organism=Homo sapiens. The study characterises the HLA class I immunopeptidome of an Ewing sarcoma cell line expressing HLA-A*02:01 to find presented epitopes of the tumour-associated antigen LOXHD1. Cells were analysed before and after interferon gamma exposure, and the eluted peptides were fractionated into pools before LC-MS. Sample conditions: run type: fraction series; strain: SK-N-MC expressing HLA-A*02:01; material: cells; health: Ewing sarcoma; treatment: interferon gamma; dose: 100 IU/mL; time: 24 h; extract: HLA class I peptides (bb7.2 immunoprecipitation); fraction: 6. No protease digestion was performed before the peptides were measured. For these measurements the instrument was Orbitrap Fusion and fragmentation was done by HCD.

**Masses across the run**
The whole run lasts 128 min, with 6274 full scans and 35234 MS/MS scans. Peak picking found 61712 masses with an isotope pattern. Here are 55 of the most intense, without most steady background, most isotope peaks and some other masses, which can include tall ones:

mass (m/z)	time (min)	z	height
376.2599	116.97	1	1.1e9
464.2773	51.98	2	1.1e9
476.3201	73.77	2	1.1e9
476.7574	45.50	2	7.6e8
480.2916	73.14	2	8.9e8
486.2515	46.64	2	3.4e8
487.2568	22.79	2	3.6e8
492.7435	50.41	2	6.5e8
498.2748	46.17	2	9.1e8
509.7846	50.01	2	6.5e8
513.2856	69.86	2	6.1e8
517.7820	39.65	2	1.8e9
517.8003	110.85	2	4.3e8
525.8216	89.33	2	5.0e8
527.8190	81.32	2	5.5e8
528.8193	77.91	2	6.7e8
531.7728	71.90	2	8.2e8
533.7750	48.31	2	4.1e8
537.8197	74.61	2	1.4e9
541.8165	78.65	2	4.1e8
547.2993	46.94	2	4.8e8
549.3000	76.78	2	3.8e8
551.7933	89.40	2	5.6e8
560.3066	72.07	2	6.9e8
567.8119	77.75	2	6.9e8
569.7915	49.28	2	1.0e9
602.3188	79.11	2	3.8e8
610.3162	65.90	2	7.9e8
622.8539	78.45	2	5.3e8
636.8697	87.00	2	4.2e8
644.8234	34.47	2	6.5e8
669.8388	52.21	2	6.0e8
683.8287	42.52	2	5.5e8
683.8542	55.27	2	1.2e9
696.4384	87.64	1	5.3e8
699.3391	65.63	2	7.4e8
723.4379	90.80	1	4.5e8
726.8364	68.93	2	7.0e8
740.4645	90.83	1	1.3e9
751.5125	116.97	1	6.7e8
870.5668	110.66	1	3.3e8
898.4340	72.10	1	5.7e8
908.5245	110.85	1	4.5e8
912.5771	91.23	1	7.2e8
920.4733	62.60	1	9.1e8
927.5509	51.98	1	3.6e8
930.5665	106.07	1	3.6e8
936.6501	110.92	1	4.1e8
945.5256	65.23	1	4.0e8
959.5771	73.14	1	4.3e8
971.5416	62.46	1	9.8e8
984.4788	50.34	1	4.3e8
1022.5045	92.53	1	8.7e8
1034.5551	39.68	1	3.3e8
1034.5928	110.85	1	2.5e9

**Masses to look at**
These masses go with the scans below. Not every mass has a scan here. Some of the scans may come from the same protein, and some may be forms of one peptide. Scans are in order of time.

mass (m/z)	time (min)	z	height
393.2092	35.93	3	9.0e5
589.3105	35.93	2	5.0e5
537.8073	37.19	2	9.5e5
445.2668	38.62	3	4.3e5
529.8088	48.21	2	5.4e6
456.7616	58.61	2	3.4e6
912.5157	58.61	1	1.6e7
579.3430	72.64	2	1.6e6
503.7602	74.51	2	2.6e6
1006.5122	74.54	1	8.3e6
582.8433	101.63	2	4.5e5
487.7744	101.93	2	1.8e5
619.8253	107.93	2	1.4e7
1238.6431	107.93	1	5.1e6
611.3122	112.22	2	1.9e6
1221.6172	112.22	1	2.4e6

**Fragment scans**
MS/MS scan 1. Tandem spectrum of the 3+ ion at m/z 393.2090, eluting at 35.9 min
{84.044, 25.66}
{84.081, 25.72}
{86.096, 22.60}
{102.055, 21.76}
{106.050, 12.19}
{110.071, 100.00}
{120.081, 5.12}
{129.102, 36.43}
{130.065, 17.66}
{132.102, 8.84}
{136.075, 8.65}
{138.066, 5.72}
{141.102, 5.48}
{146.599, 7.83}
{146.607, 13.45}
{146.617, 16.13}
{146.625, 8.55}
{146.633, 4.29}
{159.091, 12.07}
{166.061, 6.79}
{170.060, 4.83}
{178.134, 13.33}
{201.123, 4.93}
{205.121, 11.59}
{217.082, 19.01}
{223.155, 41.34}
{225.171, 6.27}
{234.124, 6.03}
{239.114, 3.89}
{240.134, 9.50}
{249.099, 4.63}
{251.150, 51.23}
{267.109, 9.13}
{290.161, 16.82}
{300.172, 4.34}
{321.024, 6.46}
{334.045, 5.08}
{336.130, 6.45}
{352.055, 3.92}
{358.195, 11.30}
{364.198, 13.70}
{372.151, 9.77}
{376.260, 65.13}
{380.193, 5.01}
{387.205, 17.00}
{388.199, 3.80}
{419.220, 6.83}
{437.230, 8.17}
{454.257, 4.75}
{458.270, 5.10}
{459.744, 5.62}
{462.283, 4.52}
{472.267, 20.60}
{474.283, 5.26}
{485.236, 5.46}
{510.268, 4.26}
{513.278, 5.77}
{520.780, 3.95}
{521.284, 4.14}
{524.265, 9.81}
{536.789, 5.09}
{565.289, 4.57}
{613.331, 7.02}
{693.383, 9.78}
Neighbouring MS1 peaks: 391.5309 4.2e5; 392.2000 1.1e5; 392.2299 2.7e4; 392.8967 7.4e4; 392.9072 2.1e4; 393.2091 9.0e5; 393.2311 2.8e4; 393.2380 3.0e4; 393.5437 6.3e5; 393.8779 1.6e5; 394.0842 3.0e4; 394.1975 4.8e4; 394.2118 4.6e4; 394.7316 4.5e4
Call: HLWQKIHES (0.99)
Protein: Pre-mRNA-processing-splicing factor 8 (PRPF8, Q6P2Q9)
What each peak is: 84.04 (imm. E-H2O), 84.08 (imm. K-NH3), 86.10 (imm. L/I), 102.06 (imm. E), 106.05 (y1+), 110.07 (imm. H), 159.09 (imm. W), 217.08 (y2-H2O+), 223.16 (a2+), 239.11 (internal-HE-CO), 249.10 (internal-HE-H2O), 251.15 (b2+), 267.11 (internal-HE), 300.17 (internal-LW), 372.15 (y3+), 380.19 (internal-IHE), 387.21 (p-H2O+++), 419.22 (b3-H2O+), 437.23 (b3+), 472.27 (b7++), 485.24 (y4+), 520.78 (y8++), 521.28 (y8++ iso1), 536.79 (b8++), 565.29 (b4+), 613.33 (y5+), 693.38 (b5+)

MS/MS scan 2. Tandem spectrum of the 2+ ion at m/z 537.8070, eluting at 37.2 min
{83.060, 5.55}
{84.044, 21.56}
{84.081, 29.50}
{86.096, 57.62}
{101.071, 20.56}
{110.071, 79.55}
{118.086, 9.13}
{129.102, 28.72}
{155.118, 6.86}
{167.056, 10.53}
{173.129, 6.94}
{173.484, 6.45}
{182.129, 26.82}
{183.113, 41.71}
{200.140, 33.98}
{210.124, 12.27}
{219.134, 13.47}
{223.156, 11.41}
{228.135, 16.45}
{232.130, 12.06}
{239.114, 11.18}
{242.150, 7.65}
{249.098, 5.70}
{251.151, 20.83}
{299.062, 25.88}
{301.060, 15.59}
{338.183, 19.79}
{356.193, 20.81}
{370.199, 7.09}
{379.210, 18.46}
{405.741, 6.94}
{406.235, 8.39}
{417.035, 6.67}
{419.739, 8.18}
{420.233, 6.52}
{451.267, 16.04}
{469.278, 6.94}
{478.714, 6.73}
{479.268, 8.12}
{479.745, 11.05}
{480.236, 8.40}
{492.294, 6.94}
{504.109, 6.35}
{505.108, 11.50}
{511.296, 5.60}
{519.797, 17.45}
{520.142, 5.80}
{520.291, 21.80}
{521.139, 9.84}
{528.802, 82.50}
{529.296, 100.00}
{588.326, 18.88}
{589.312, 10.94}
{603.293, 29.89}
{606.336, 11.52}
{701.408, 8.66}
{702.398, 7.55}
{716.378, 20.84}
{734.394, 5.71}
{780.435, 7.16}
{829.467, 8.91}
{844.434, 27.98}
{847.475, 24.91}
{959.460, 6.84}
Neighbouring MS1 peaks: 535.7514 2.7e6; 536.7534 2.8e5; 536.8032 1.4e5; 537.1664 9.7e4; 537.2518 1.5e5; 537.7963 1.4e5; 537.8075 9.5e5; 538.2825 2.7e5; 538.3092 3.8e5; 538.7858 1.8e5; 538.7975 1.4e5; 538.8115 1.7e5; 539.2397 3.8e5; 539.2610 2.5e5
Call: QVLQHLHTV (0.99)
Protein: Tonsoku-like protein (TONSL, Q96HA7)
What each peak is: 84.04 (imm. Q-NH3), 86.10 (imm. L/I), 101.07 (a1+), 110.07 (imm. H), 118.09 (y1+), 200.14 (a2+), 210.12 (b2-H2O+), 219.13 (y2+), 223.16 (internal-HL-CO), 228.14 (b2+), 239.11 (internal-HT), 242.15 (internal-LQ), 251.15 (internal-HL), 338.18 (y3-H2O+), 356.19 (y3+), 379.21 (internal-LQH), 419.74 (b7-H2O++), 420.23 (b7-NH3++), 451.27 (b4-H2O+), 469.28 (b4+), 479.27 (b8++), 492.29 (internal-LQHL), 528.80 (p-H2O++), 529.30 (p-NH3++), 588.33 (b5-H2O+), 589.31 (b5-NH3+), 606.34 (b5+), 701.41 (b6-H2O+), 702.40 (b6-NH3+), 716.38 (y6-H2O+), 734.39 (y6+), 829.47 (y7-H2O+), 847.48 (y7+)

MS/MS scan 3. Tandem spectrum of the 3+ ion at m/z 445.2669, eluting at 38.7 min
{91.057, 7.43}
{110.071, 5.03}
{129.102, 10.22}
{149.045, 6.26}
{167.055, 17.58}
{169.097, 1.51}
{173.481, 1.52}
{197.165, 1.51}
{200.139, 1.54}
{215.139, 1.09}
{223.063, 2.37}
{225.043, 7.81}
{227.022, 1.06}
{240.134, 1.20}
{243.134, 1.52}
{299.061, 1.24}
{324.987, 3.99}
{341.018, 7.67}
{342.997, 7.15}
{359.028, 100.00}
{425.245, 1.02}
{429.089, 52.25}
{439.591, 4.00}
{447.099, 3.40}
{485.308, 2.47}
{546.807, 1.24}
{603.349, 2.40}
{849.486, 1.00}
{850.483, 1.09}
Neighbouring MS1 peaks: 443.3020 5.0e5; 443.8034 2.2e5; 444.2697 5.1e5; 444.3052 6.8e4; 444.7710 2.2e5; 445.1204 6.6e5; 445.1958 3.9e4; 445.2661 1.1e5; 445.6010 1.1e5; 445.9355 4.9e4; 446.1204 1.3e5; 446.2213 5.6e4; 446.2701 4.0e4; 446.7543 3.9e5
Call: KLLEVEHPAAKV (0.90)
Protein: T-complex protein 1 subunit alpha (TCP1, P17987)
What each peak is: 110.07 (imm. H), 425.25 (b7++), 439.59 (p-NH3+++), 485.31 (y5+), 546.81 (y10++), 603.35 (y11++), 849.49 (b7+), 850.48 (y8+)

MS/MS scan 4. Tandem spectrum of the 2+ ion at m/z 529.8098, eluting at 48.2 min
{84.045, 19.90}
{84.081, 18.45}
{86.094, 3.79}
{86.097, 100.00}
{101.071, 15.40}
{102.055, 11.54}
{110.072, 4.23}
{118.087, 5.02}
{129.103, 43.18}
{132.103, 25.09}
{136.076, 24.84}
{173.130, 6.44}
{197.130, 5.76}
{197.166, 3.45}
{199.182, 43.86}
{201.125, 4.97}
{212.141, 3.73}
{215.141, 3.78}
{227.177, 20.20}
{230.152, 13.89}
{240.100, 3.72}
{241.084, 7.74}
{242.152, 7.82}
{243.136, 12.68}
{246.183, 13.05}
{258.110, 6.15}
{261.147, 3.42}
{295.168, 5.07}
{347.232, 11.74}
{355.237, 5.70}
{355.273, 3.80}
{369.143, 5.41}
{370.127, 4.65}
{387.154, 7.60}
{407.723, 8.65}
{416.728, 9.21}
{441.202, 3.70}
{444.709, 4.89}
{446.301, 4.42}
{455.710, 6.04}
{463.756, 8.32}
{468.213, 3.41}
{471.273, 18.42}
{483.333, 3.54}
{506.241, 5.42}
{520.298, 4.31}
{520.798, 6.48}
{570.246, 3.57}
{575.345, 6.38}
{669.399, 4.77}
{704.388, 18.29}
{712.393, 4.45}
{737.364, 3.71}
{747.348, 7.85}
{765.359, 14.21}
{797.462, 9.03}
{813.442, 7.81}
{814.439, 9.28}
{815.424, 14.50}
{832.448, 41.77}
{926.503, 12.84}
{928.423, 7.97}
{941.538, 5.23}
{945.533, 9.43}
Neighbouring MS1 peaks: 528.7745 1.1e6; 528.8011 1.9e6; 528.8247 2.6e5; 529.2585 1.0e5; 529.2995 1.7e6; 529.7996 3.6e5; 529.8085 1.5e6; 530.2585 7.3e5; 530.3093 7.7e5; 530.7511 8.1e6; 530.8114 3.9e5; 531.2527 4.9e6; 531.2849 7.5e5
Call: LLQEEVTKV (0.99)
Protein: Periostin (POSTN, Q15063)
What each peak is: 84.05 (imm. E-H2O), 84.08 (imm. K-NH3), 86.10 (imm. L/I), 101.07 (imm. Q), 102.06 (imm. E), 118.09 (y1+), 173.13 (internal-VT-CO), 199.18 (a2+), 201.13 (internal-VT), 212.14 (internal-TK-H2O), 215.14 (y4-NH3++), 227.18 (b2+), 230.15 (internal-TK), 240.10 (internal-QE-H2O), 242.15 (internal-LQ), 246.18 (y2+), 258.11 (internal-QE), 347.23 (y3+), 355.24 (b3+), 369.14 (internal-QEE-H2O), 387.15 (internal-QEE), 407.72 (y7-H2O++), 416.73 (y7++), 446.30 (y4+), 471.27 (b8++), 575.35 (y5+), 704.39 (y6+), 712.39 (b6+), 813.44 (b7+), 814.44 (y7-H2O+), 815.42 (y7-NH3+), 832.45 (y7+), 941.54 (b8+), 945.53 (y8+)
Likely also present: KILQADQEL, 2+, precursor 529.30. Ions: 132.10 (y1+), 261.15 (y2+), 355.27 (b3+), 483.33 (b4+), 669.40 (b6+), 797.46 (b7+), 926.50 (b8+)

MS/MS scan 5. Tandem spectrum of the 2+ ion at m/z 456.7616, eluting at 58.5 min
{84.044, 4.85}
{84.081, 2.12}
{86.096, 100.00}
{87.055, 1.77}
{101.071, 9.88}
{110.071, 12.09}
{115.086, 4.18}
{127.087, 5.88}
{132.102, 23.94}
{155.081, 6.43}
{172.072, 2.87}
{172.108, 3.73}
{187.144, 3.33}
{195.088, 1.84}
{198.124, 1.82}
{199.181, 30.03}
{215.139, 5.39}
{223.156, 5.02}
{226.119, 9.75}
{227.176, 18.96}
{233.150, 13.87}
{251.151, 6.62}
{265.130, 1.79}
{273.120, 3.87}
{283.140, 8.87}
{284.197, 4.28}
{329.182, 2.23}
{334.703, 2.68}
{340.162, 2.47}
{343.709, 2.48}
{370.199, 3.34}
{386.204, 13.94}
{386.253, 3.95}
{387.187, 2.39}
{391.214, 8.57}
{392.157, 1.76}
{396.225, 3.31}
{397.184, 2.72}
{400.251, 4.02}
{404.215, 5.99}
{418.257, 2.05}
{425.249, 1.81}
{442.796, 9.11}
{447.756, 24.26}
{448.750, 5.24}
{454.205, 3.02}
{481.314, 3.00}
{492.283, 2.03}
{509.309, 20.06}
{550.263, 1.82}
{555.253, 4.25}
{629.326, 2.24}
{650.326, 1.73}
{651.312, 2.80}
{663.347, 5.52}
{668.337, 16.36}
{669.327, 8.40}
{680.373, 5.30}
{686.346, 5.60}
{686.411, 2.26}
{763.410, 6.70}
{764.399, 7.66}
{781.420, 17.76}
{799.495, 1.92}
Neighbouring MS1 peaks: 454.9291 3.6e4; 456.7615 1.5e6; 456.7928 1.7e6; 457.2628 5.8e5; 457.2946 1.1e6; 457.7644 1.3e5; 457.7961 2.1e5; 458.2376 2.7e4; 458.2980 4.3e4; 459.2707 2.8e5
Call: ILGPQGNTI (0.99)
Protein: KH domain-containing, RNA-binding, signal transduction-associated protein 1 (KHDRBS1, Q07666)
What each peak is: 84.04 (imm. Q-NH3), 86.10 (imm. L/I), 87.06 (imm. N), 101.07 (imm. Q), 127.09 (internal-GP-CO), 132.10 (y1+), 155.08 (internal-GP), 172.07 (internal-GN), 198.12 (internal-PQ-CO), 199.18 (a2+), 215.14 (y2-H2O+), 226.12 (internal-PQ), 227.18 (b2+), 233.15 (y2+), 273.12 (internal-GNT), 283.14 (internal-GPQ), 284.20 (b3+), 329.18 (y3-H2O+), 340.16 (internal-GPQG), 386.20 (y4-H2O+), 387.19 (y4-NH3+), 396.23 (internal-LGPQ), 397.18 (internal-PQGN), 404.22 (y4+), 447.76 (p-H2O++), 481.31 (a5+), 492.28 (b5-NH3+), 509.31 (b5+), 629.33 (y6+), 663.35 (b7-NH3+), 668.34 (y7-H2O+), 669.33 (y7-NH3+), 680.37 (b7+), 686.35 (y7+), 763.41 (b8-H2O+), 764.40 (b8-NH3+), 781.42 (b8+)

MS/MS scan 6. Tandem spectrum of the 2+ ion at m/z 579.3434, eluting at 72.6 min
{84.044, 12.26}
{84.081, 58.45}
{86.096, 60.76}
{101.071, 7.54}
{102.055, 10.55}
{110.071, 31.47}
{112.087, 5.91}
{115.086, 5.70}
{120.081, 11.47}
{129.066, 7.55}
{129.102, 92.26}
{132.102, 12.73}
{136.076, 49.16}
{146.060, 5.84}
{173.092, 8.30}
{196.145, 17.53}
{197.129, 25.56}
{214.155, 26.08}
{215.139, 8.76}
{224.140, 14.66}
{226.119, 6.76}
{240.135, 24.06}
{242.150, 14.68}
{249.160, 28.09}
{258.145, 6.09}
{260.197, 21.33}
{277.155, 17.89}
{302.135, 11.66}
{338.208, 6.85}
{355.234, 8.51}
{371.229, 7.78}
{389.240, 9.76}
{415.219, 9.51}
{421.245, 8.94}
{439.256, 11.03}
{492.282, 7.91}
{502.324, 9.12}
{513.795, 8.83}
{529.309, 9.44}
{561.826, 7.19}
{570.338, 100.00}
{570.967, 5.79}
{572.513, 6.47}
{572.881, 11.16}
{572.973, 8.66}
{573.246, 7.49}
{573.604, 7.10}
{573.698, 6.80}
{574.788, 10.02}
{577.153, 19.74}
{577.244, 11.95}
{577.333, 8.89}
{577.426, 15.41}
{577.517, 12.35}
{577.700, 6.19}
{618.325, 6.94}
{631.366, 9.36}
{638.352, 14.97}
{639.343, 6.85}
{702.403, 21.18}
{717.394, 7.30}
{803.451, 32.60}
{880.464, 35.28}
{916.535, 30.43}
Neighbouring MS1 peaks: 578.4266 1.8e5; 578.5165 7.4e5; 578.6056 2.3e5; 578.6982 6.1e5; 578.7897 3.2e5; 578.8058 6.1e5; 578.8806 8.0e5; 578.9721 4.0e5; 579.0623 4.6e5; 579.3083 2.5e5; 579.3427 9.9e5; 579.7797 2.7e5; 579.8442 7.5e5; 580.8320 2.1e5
Call: QLLTAEIEKI (0.99)
Protein: KH domain-containing, RNA-binding, signal transduction-associated protein 1 (KHDRBS1, Q07666)
What each peak is: 84.04 (imm. E-H2O), 84.08 (imm. K-NH3), 86.10 (imm. L/I), 101.07 (a1+), 102.06 (imm. E), 132.10 (y1+), 173.09 (internal-TA), 197.13 (internal-LT-H2O), 214.16 (a2+), 215.14 (internal-LT), 224.14 (b2-H2O+), 240.14 (internal-EK-H2O), 242.15 (b2+), 258.15 (internal-EK), 260.20 (y2+), 302.14 (internal-TAE), 338.21 (b3-NH3+), 355.23 (b3+), 371.23 (y3-H2O+), 389.24 (y3+), 415.22 (internal-LTAE), 439.26 (b4-NH3+), 502.32 (y4+), 513.80 (b9++), 570.34 (p-H2O++), 631.37 (y5+), 638.35 (b6-H2O+), 702.40 (y6+), 803.45 (y7+), 916.54 (y8+)

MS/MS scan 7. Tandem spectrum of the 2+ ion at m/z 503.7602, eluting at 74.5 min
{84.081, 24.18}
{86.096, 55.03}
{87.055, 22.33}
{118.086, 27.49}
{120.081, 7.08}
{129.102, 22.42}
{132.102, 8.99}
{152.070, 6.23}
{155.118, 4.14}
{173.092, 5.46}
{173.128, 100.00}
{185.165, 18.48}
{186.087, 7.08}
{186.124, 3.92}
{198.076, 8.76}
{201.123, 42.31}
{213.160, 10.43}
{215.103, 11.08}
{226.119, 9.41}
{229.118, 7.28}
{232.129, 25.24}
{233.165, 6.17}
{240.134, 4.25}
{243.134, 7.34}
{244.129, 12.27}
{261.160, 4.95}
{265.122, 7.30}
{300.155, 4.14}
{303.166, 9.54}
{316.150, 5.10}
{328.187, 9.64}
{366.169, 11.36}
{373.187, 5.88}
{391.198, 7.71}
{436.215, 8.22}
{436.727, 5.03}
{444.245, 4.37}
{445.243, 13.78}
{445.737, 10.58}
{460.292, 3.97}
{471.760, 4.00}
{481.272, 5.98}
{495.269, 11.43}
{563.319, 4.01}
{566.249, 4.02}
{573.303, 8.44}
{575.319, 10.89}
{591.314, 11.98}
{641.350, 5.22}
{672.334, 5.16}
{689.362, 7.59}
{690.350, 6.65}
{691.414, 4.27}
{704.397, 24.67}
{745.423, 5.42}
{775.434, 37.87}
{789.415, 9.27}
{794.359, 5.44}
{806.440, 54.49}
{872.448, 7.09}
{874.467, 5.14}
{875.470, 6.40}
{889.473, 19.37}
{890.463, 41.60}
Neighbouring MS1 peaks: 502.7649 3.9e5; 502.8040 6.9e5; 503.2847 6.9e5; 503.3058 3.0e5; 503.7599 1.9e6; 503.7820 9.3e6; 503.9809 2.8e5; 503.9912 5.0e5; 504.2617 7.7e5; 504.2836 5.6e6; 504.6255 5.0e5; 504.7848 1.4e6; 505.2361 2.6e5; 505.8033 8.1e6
Call: VLDLAETM(+15.99)V (0.99)
Protein: Endoplasmic reticulum-Golgi intermediate compartment protein 2 (ERGIC2, Q96RQ1)
What each peak is: 86.10 (imm. L/I), 118.09 (y1+), 185.17 (a2+), 213.16 (b2+), 265.12 (y2+), 328.19 (b3+), 366.17 (y3+), 471.76 (p-CH4SO++), 566.25 (y5+), 641.35 (b6+), 794.36 (y7+)
Likely also present: SLDKFLANV, 2+, precursor 503.78. Ions: 201.12 (b2+), 232.13 (y2+), 303.17 (y3+), 316.15 (b3+), 444.25 (b4+), 563.32 (y5+), 591.31 (b5+), 691.41 (y6+), 704.40 (b6+), 775.43 (b7+), 806.44 (y7+), 889.47 (b8+)

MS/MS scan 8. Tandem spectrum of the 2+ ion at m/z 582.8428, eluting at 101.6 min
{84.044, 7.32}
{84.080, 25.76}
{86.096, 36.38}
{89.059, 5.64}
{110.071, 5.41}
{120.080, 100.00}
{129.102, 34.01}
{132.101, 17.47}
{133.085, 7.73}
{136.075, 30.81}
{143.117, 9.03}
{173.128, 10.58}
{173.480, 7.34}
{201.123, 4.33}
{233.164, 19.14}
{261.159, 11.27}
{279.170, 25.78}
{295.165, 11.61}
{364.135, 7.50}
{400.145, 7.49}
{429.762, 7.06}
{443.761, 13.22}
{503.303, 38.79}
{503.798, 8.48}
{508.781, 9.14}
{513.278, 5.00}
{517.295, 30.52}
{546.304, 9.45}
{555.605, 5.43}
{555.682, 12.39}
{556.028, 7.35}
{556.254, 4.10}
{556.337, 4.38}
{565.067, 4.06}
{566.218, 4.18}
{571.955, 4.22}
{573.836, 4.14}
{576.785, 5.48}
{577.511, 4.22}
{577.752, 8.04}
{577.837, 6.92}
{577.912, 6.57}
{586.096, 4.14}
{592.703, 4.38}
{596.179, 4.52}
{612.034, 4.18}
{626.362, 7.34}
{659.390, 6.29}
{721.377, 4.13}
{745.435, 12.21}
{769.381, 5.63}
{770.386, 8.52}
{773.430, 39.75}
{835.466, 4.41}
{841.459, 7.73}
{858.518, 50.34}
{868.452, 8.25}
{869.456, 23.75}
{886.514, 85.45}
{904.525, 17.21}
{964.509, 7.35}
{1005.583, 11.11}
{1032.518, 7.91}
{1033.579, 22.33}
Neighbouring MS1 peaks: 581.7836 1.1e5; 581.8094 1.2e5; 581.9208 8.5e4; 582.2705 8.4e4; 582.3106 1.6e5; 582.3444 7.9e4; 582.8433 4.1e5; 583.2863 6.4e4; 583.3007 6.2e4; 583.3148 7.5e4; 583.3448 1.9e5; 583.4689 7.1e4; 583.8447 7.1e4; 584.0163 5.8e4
Call: FLERLNLFL (0.99)
Protein: Paraneoplastic antigen Ma2 (PNMA2, Q9UL42)
What each peak is: 84.04 (imm. E-H2O), 86.10 (imm. L/I), 120.08 (imm. F), 132.10 (y1+), 233.16 (a2+), 261.16 (b2+), 279.17 (y2+), 443.76 (b7++), 508.78 (b8-NH3++), 513.28 (internal-ERLN), 517.30 (b8++), 546.30 (b4+), 573.84 (p-H2O++), 659.39 (b5+), 745.44 (a6+), 773.43 (b6+), 858.52 (a7+), 886.51 (b7+), 904.53 (y7+), 1005.58 (a8+), 1033.58 (b8+)

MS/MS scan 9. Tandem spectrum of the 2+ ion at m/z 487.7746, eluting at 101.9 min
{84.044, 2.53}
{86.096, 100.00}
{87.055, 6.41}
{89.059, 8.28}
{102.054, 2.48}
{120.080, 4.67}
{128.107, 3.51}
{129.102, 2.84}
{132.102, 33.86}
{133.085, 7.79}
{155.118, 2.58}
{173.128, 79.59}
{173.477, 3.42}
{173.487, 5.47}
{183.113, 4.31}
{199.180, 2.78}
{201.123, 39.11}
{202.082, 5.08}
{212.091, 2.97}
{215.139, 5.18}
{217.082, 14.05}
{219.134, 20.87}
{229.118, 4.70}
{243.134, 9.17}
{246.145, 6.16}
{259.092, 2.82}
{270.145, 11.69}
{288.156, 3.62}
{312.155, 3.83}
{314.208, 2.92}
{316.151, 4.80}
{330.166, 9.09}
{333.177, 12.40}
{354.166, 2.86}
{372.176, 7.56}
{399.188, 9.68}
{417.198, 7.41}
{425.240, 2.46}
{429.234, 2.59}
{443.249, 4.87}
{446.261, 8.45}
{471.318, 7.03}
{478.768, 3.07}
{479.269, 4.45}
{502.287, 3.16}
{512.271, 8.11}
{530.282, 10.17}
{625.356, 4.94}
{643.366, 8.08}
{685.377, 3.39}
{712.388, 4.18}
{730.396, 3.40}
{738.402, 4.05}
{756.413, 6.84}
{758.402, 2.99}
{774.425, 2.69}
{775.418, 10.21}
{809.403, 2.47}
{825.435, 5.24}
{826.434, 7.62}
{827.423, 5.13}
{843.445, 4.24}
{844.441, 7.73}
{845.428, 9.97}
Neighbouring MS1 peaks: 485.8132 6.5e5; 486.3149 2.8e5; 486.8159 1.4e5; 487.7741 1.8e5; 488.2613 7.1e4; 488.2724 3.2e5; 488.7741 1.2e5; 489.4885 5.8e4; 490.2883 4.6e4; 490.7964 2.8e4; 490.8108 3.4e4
Call: TVLEELASI (0.99)
Protein: Ran-binding protein 9 (RANBP9, Q96S59)
What each peak is: 84.04 (imm. E-H2O), 86.10 (imm. L/I), 102.05 (imm. E), 132.10 (y1+), 173.13 (a2+), 183.11 (b2-H2O+), 201.12 (b2+), 215.14 (internal-LE-CO), 219.13 (y2+), 243.13 (internal-LE), 259.09 (internal-EE), 314.21 (b3+), 354.17 (internal-LEE-H2O), 372.18 (internal-LEE), 425.24 (b4-H2O+), 443.25 (b4+), 478.77 (p-H2O++), 685.38 (b6+), 738.40 (b7-H2O+), 756.41 (b7+), 774.43 (y7+), 825.44 (b8-H2O+), 843.45 (b8+)

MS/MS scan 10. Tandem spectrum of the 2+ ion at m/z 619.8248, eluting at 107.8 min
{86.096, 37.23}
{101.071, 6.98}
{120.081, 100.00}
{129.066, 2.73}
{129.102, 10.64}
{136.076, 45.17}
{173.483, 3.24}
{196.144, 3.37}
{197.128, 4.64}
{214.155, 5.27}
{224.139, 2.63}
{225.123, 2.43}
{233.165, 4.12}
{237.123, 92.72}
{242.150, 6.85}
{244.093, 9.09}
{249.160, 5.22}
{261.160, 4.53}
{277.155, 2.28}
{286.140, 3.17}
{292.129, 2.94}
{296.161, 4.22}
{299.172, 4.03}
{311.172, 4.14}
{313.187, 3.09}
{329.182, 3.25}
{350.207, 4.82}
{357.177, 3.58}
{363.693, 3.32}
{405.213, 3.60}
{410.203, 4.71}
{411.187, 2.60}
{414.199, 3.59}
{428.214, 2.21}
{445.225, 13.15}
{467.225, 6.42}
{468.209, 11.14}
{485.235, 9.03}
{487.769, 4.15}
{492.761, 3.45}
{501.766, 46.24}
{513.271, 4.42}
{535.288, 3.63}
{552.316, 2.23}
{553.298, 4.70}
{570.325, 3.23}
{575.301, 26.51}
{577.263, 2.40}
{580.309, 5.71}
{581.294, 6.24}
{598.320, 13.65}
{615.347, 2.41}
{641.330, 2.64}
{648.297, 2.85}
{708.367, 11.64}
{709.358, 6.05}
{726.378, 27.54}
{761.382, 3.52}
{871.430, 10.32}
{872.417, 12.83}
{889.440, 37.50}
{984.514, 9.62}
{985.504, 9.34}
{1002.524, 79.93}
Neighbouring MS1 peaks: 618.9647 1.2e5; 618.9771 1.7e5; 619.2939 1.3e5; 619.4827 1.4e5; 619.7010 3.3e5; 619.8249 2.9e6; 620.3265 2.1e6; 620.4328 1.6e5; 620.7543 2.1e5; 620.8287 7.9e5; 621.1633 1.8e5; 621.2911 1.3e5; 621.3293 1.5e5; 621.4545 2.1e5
Call: QLADGLQYIFA (0.99)
Protein: Pre-mRNA-processing-splicing factor 8 (PRPF8, Q6P2Q9)
What each peak is: 86.10 (imm. L/I), 101.07 (a1+), 120.08 (imm. F), 136.08 (imm. Y), 214.16 (a2+), 224.14 (b2-H2O+), 225.12 (b2-NH3+), 233.17 (internal-IF-CO), 237.12 (y2+), 242.15 (b2+), 244.09 (internal-ADG), 249.16 (internal-YI-CO), 261.16 (internal-IF), 277.16 (internal-YI), 286.14 (internal-DGL), 292.13 (internal-QY), 296.16 (b3-NH3+), 299.17 (internal-GLQ), 313.19 (b3+), 350.21 (y3+), 357.18 (internal-LADG), 405.21 (internal-LQY), 410.20 (b4-H2O+), 411.19 (b4-NH3+), 414.20 (internal-DGLQ), 428.21 (b4+), 467.23 (b5-H2O+), 468.21 (b5-NH3+), 485.24 (b5+), 513.27 (y4+), 570.33 (a6+), 580.31 (b6-H2O+), 581.29 (b6-NH3+), 598.32 (b6+), 641.33 (y5+), 708.37 (b7-H2O+), 709.36 (b7-NH3+), 726.38 (b7+), 871.43 (b8-H2O+), 872.42 (b8-NH3+), 889.44 (b8+), 984.51 (b9-H2O+), 985.50 (b9-NH3+), 1002.52 (b9+)

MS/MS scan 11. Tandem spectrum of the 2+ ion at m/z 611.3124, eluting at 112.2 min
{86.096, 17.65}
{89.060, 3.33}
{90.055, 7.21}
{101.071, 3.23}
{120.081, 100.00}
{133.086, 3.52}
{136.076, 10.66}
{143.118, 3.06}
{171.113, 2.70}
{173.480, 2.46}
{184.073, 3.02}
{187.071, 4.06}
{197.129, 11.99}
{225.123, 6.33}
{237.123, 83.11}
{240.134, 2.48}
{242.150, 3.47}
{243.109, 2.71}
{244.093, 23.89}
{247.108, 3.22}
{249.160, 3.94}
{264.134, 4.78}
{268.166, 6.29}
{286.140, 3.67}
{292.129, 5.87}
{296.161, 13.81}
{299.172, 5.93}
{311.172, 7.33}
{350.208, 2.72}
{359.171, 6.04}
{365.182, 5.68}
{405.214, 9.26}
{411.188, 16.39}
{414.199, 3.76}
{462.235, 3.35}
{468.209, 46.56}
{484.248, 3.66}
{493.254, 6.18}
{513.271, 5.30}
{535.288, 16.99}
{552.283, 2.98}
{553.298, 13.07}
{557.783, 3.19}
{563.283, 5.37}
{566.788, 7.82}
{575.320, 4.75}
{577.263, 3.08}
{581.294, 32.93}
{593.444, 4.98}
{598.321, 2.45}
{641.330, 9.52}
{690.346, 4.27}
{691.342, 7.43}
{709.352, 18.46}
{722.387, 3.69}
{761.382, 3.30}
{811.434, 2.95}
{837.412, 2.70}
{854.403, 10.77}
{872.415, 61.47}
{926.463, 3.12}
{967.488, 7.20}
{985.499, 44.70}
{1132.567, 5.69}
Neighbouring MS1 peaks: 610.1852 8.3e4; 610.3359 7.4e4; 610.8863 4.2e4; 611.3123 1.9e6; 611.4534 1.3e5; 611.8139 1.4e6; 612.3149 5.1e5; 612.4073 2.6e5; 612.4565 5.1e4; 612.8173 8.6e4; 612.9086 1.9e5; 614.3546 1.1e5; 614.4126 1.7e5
Against scan 10, this peptide measures about 17.02 Da lighter. Shared peaks include scan 10's y2+, y3+, y4+ and y5+. Moved by the same mass: scan 10's b2+ to 225.12, b3+ to 296.16, b4+ to 411.19, b5+ to 468.21, b6+ to 581.29.
Call: (-17.03)-QLADGLQYIFA (0.99)
Protein: Pre-mRNA-processing-splicing factor 8 (PRPF8, Q6P2Q9)
What each peak is: 86.10 (imm. L/I), 90.06 (y1+), 101.07 (imm. Q), 120.08 (imm. F), 136.08 (imm. Y), 143.12 (internal-GL-CO), 171.11 (internal-GL), 187.07 (internal-AD), 197.13 (a2+), 225.12 (b2+), 237.12 (y2+), 242.15 (internal-LQ), 244.09 (internal-ADG), 264.13 (internal-QY-CO), 268.17 (a3+), 286.14 (internal-DGL), 292.13 (internal-QY), 296.16 (b3+), 299.17 (internal-GLQ), 350.21 (y3+), 405.21 (internal-LQY), 411.19 (b4+), 414.20 (internal-DGLQ), 462.24 (internal-GLQY), 468.21 (b5+), 513.27 (y4+), 552.28 (internal-QYIF), 553.30 (a6+), 563.28 (b6-H2O+), 581.29 (b6+), 641.33 (y5+), 691.34 (b7-H2O+), 709.35 (b7+), 811.43 (y7+), 854.40 (b8-H2O+), 872.42 (b8+), 926.46 (y8+), 967.49 (b9-H2O+), 985.50 (b9+), 1132.57 (b10+)

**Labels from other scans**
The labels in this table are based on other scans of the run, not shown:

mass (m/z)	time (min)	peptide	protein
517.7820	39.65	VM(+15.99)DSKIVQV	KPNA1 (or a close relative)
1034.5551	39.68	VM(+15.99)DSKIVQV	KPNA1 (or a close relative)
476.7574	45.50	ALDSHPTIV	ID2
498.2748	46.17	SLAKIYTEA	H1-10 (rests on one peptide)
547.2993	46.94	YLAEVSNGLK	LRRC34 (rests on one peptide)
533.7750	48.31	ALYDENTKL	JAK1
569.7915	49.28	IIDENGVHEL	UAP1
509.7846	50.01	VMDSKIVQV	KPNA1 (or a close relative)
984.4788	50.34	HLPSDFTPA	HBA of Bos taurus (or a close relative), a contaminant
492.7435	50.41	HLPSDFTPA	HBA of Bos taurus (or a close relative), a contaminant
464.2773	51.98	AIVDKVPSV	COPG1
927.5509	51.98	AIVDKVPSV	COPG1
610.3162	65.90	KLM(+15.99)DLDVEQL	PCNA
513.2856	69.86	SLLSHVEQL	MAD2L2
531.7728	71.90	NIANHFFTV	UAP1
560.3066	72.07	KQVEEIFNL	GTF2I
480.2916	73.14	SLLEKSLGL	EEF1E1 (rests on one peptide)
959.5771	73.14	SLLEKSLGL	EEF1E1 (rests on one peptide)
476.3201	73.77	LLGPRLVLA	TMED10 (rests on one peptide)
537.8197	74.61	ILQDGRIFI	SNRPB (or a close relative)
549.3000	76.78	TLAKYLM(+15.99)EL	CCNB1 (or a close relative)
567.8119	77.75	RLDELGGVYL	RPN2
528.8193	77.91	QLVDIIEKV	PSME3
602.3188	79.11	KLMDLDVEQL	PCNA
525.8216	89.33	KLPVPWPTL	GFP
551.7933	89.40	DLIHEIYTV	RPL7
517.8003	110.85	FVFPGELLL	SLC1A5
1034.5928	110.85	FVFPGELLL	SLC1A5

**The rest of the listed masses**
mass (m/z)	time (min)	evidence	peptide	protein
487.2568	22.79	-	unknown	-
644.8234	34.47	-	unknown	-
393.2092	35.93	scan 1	HLWQKIHES	PRPF8
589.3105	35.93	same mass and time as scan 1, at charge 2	HLWQKIHES	PRPF8
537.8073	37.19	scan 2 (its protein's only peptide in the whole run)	QVLQHLHTV	TONSL (rests on one peptide)
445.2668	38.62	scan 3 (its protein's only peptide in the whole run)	KLLEVEHPAAKV	TCP1 (rests on one peptide)
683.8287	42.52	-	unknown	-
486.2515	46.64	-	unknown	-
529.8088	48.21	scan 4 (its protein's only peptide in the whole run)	LLQEEVTKV	POSTN (rests on one peptide)
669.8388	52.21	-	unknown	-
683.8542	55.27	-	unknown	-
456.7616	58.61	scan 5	ILGPQGNTI	KHDRBS1
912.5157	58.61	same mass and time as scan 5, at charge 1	ILGPQGNTI	KHDRBS1
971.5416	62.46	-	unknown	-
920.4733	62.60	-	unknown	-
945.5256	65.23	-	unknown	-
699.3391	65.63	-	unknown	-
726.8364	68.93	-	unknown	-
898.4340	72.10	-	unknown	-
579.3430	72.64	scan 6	QLLTAEIEKI	KHDRBS1
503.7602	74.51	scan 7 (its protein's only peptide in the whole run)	VLDLAETM(+15.99)V	ERGIC2 (rests on one peptide)
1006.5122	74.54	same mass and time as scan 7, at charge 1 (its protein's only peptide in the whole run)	VLDLAETM(+15.99)V	ERGIC2 (rests on one peptide)
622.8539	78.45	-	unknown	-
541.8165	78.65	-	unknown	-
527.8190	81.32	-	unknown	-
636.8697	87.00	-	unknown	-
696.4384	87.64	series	likely a PEG-type polymer or detergent, one of a series with steps of C2H4O	-
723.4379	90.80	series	likely a PEG-type polymer or detergent, one of a series with steps of C2H4O	-
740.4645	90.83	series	likely a PEG-type polymer or detergent, one of a series with steps of C2H4O	-
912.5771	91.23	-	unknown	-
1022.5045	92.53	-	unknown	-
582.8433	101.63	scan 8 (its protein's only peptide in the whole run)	FLERLNLFL	PNMA2 (rests on one peptide)
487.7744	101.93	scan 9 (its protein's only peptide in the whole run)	TVLEELASI	RANBP9 (rests on one peptide)
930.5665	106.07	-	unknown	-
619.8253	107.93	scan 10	QLADGLQYIFA	PRPF8
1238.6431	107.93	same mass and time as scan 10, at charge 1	QLADGLQYIFA	PRPF8
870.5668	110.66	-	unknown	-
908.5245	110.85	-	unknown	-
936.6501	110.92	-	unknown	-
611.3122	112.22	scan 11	(-17.03)-QLADGLQYIFA	PRPF8
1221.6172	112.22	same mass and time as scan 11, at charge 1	(-17.03)-QLADGLQYIFA	PRPF8
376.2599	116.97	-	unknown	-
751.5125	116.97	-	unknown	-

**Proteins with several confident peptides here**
- Scans 1, 10 and 11: 2 peptides of Pre-mRNA-processing-splicing factor 8 (PRPF8, Q6P2Q9). These scans cover residues 573-583 and 1580-1588 of its 2335 residues.
- Scans 5 and 6: 2 peptides of KH domain-containing, RNA-binding, signal transduction-associated protein 1 (KHDRBS1, Q07666). These scans cover residues 123-132 and 176-184 of its 443 residues.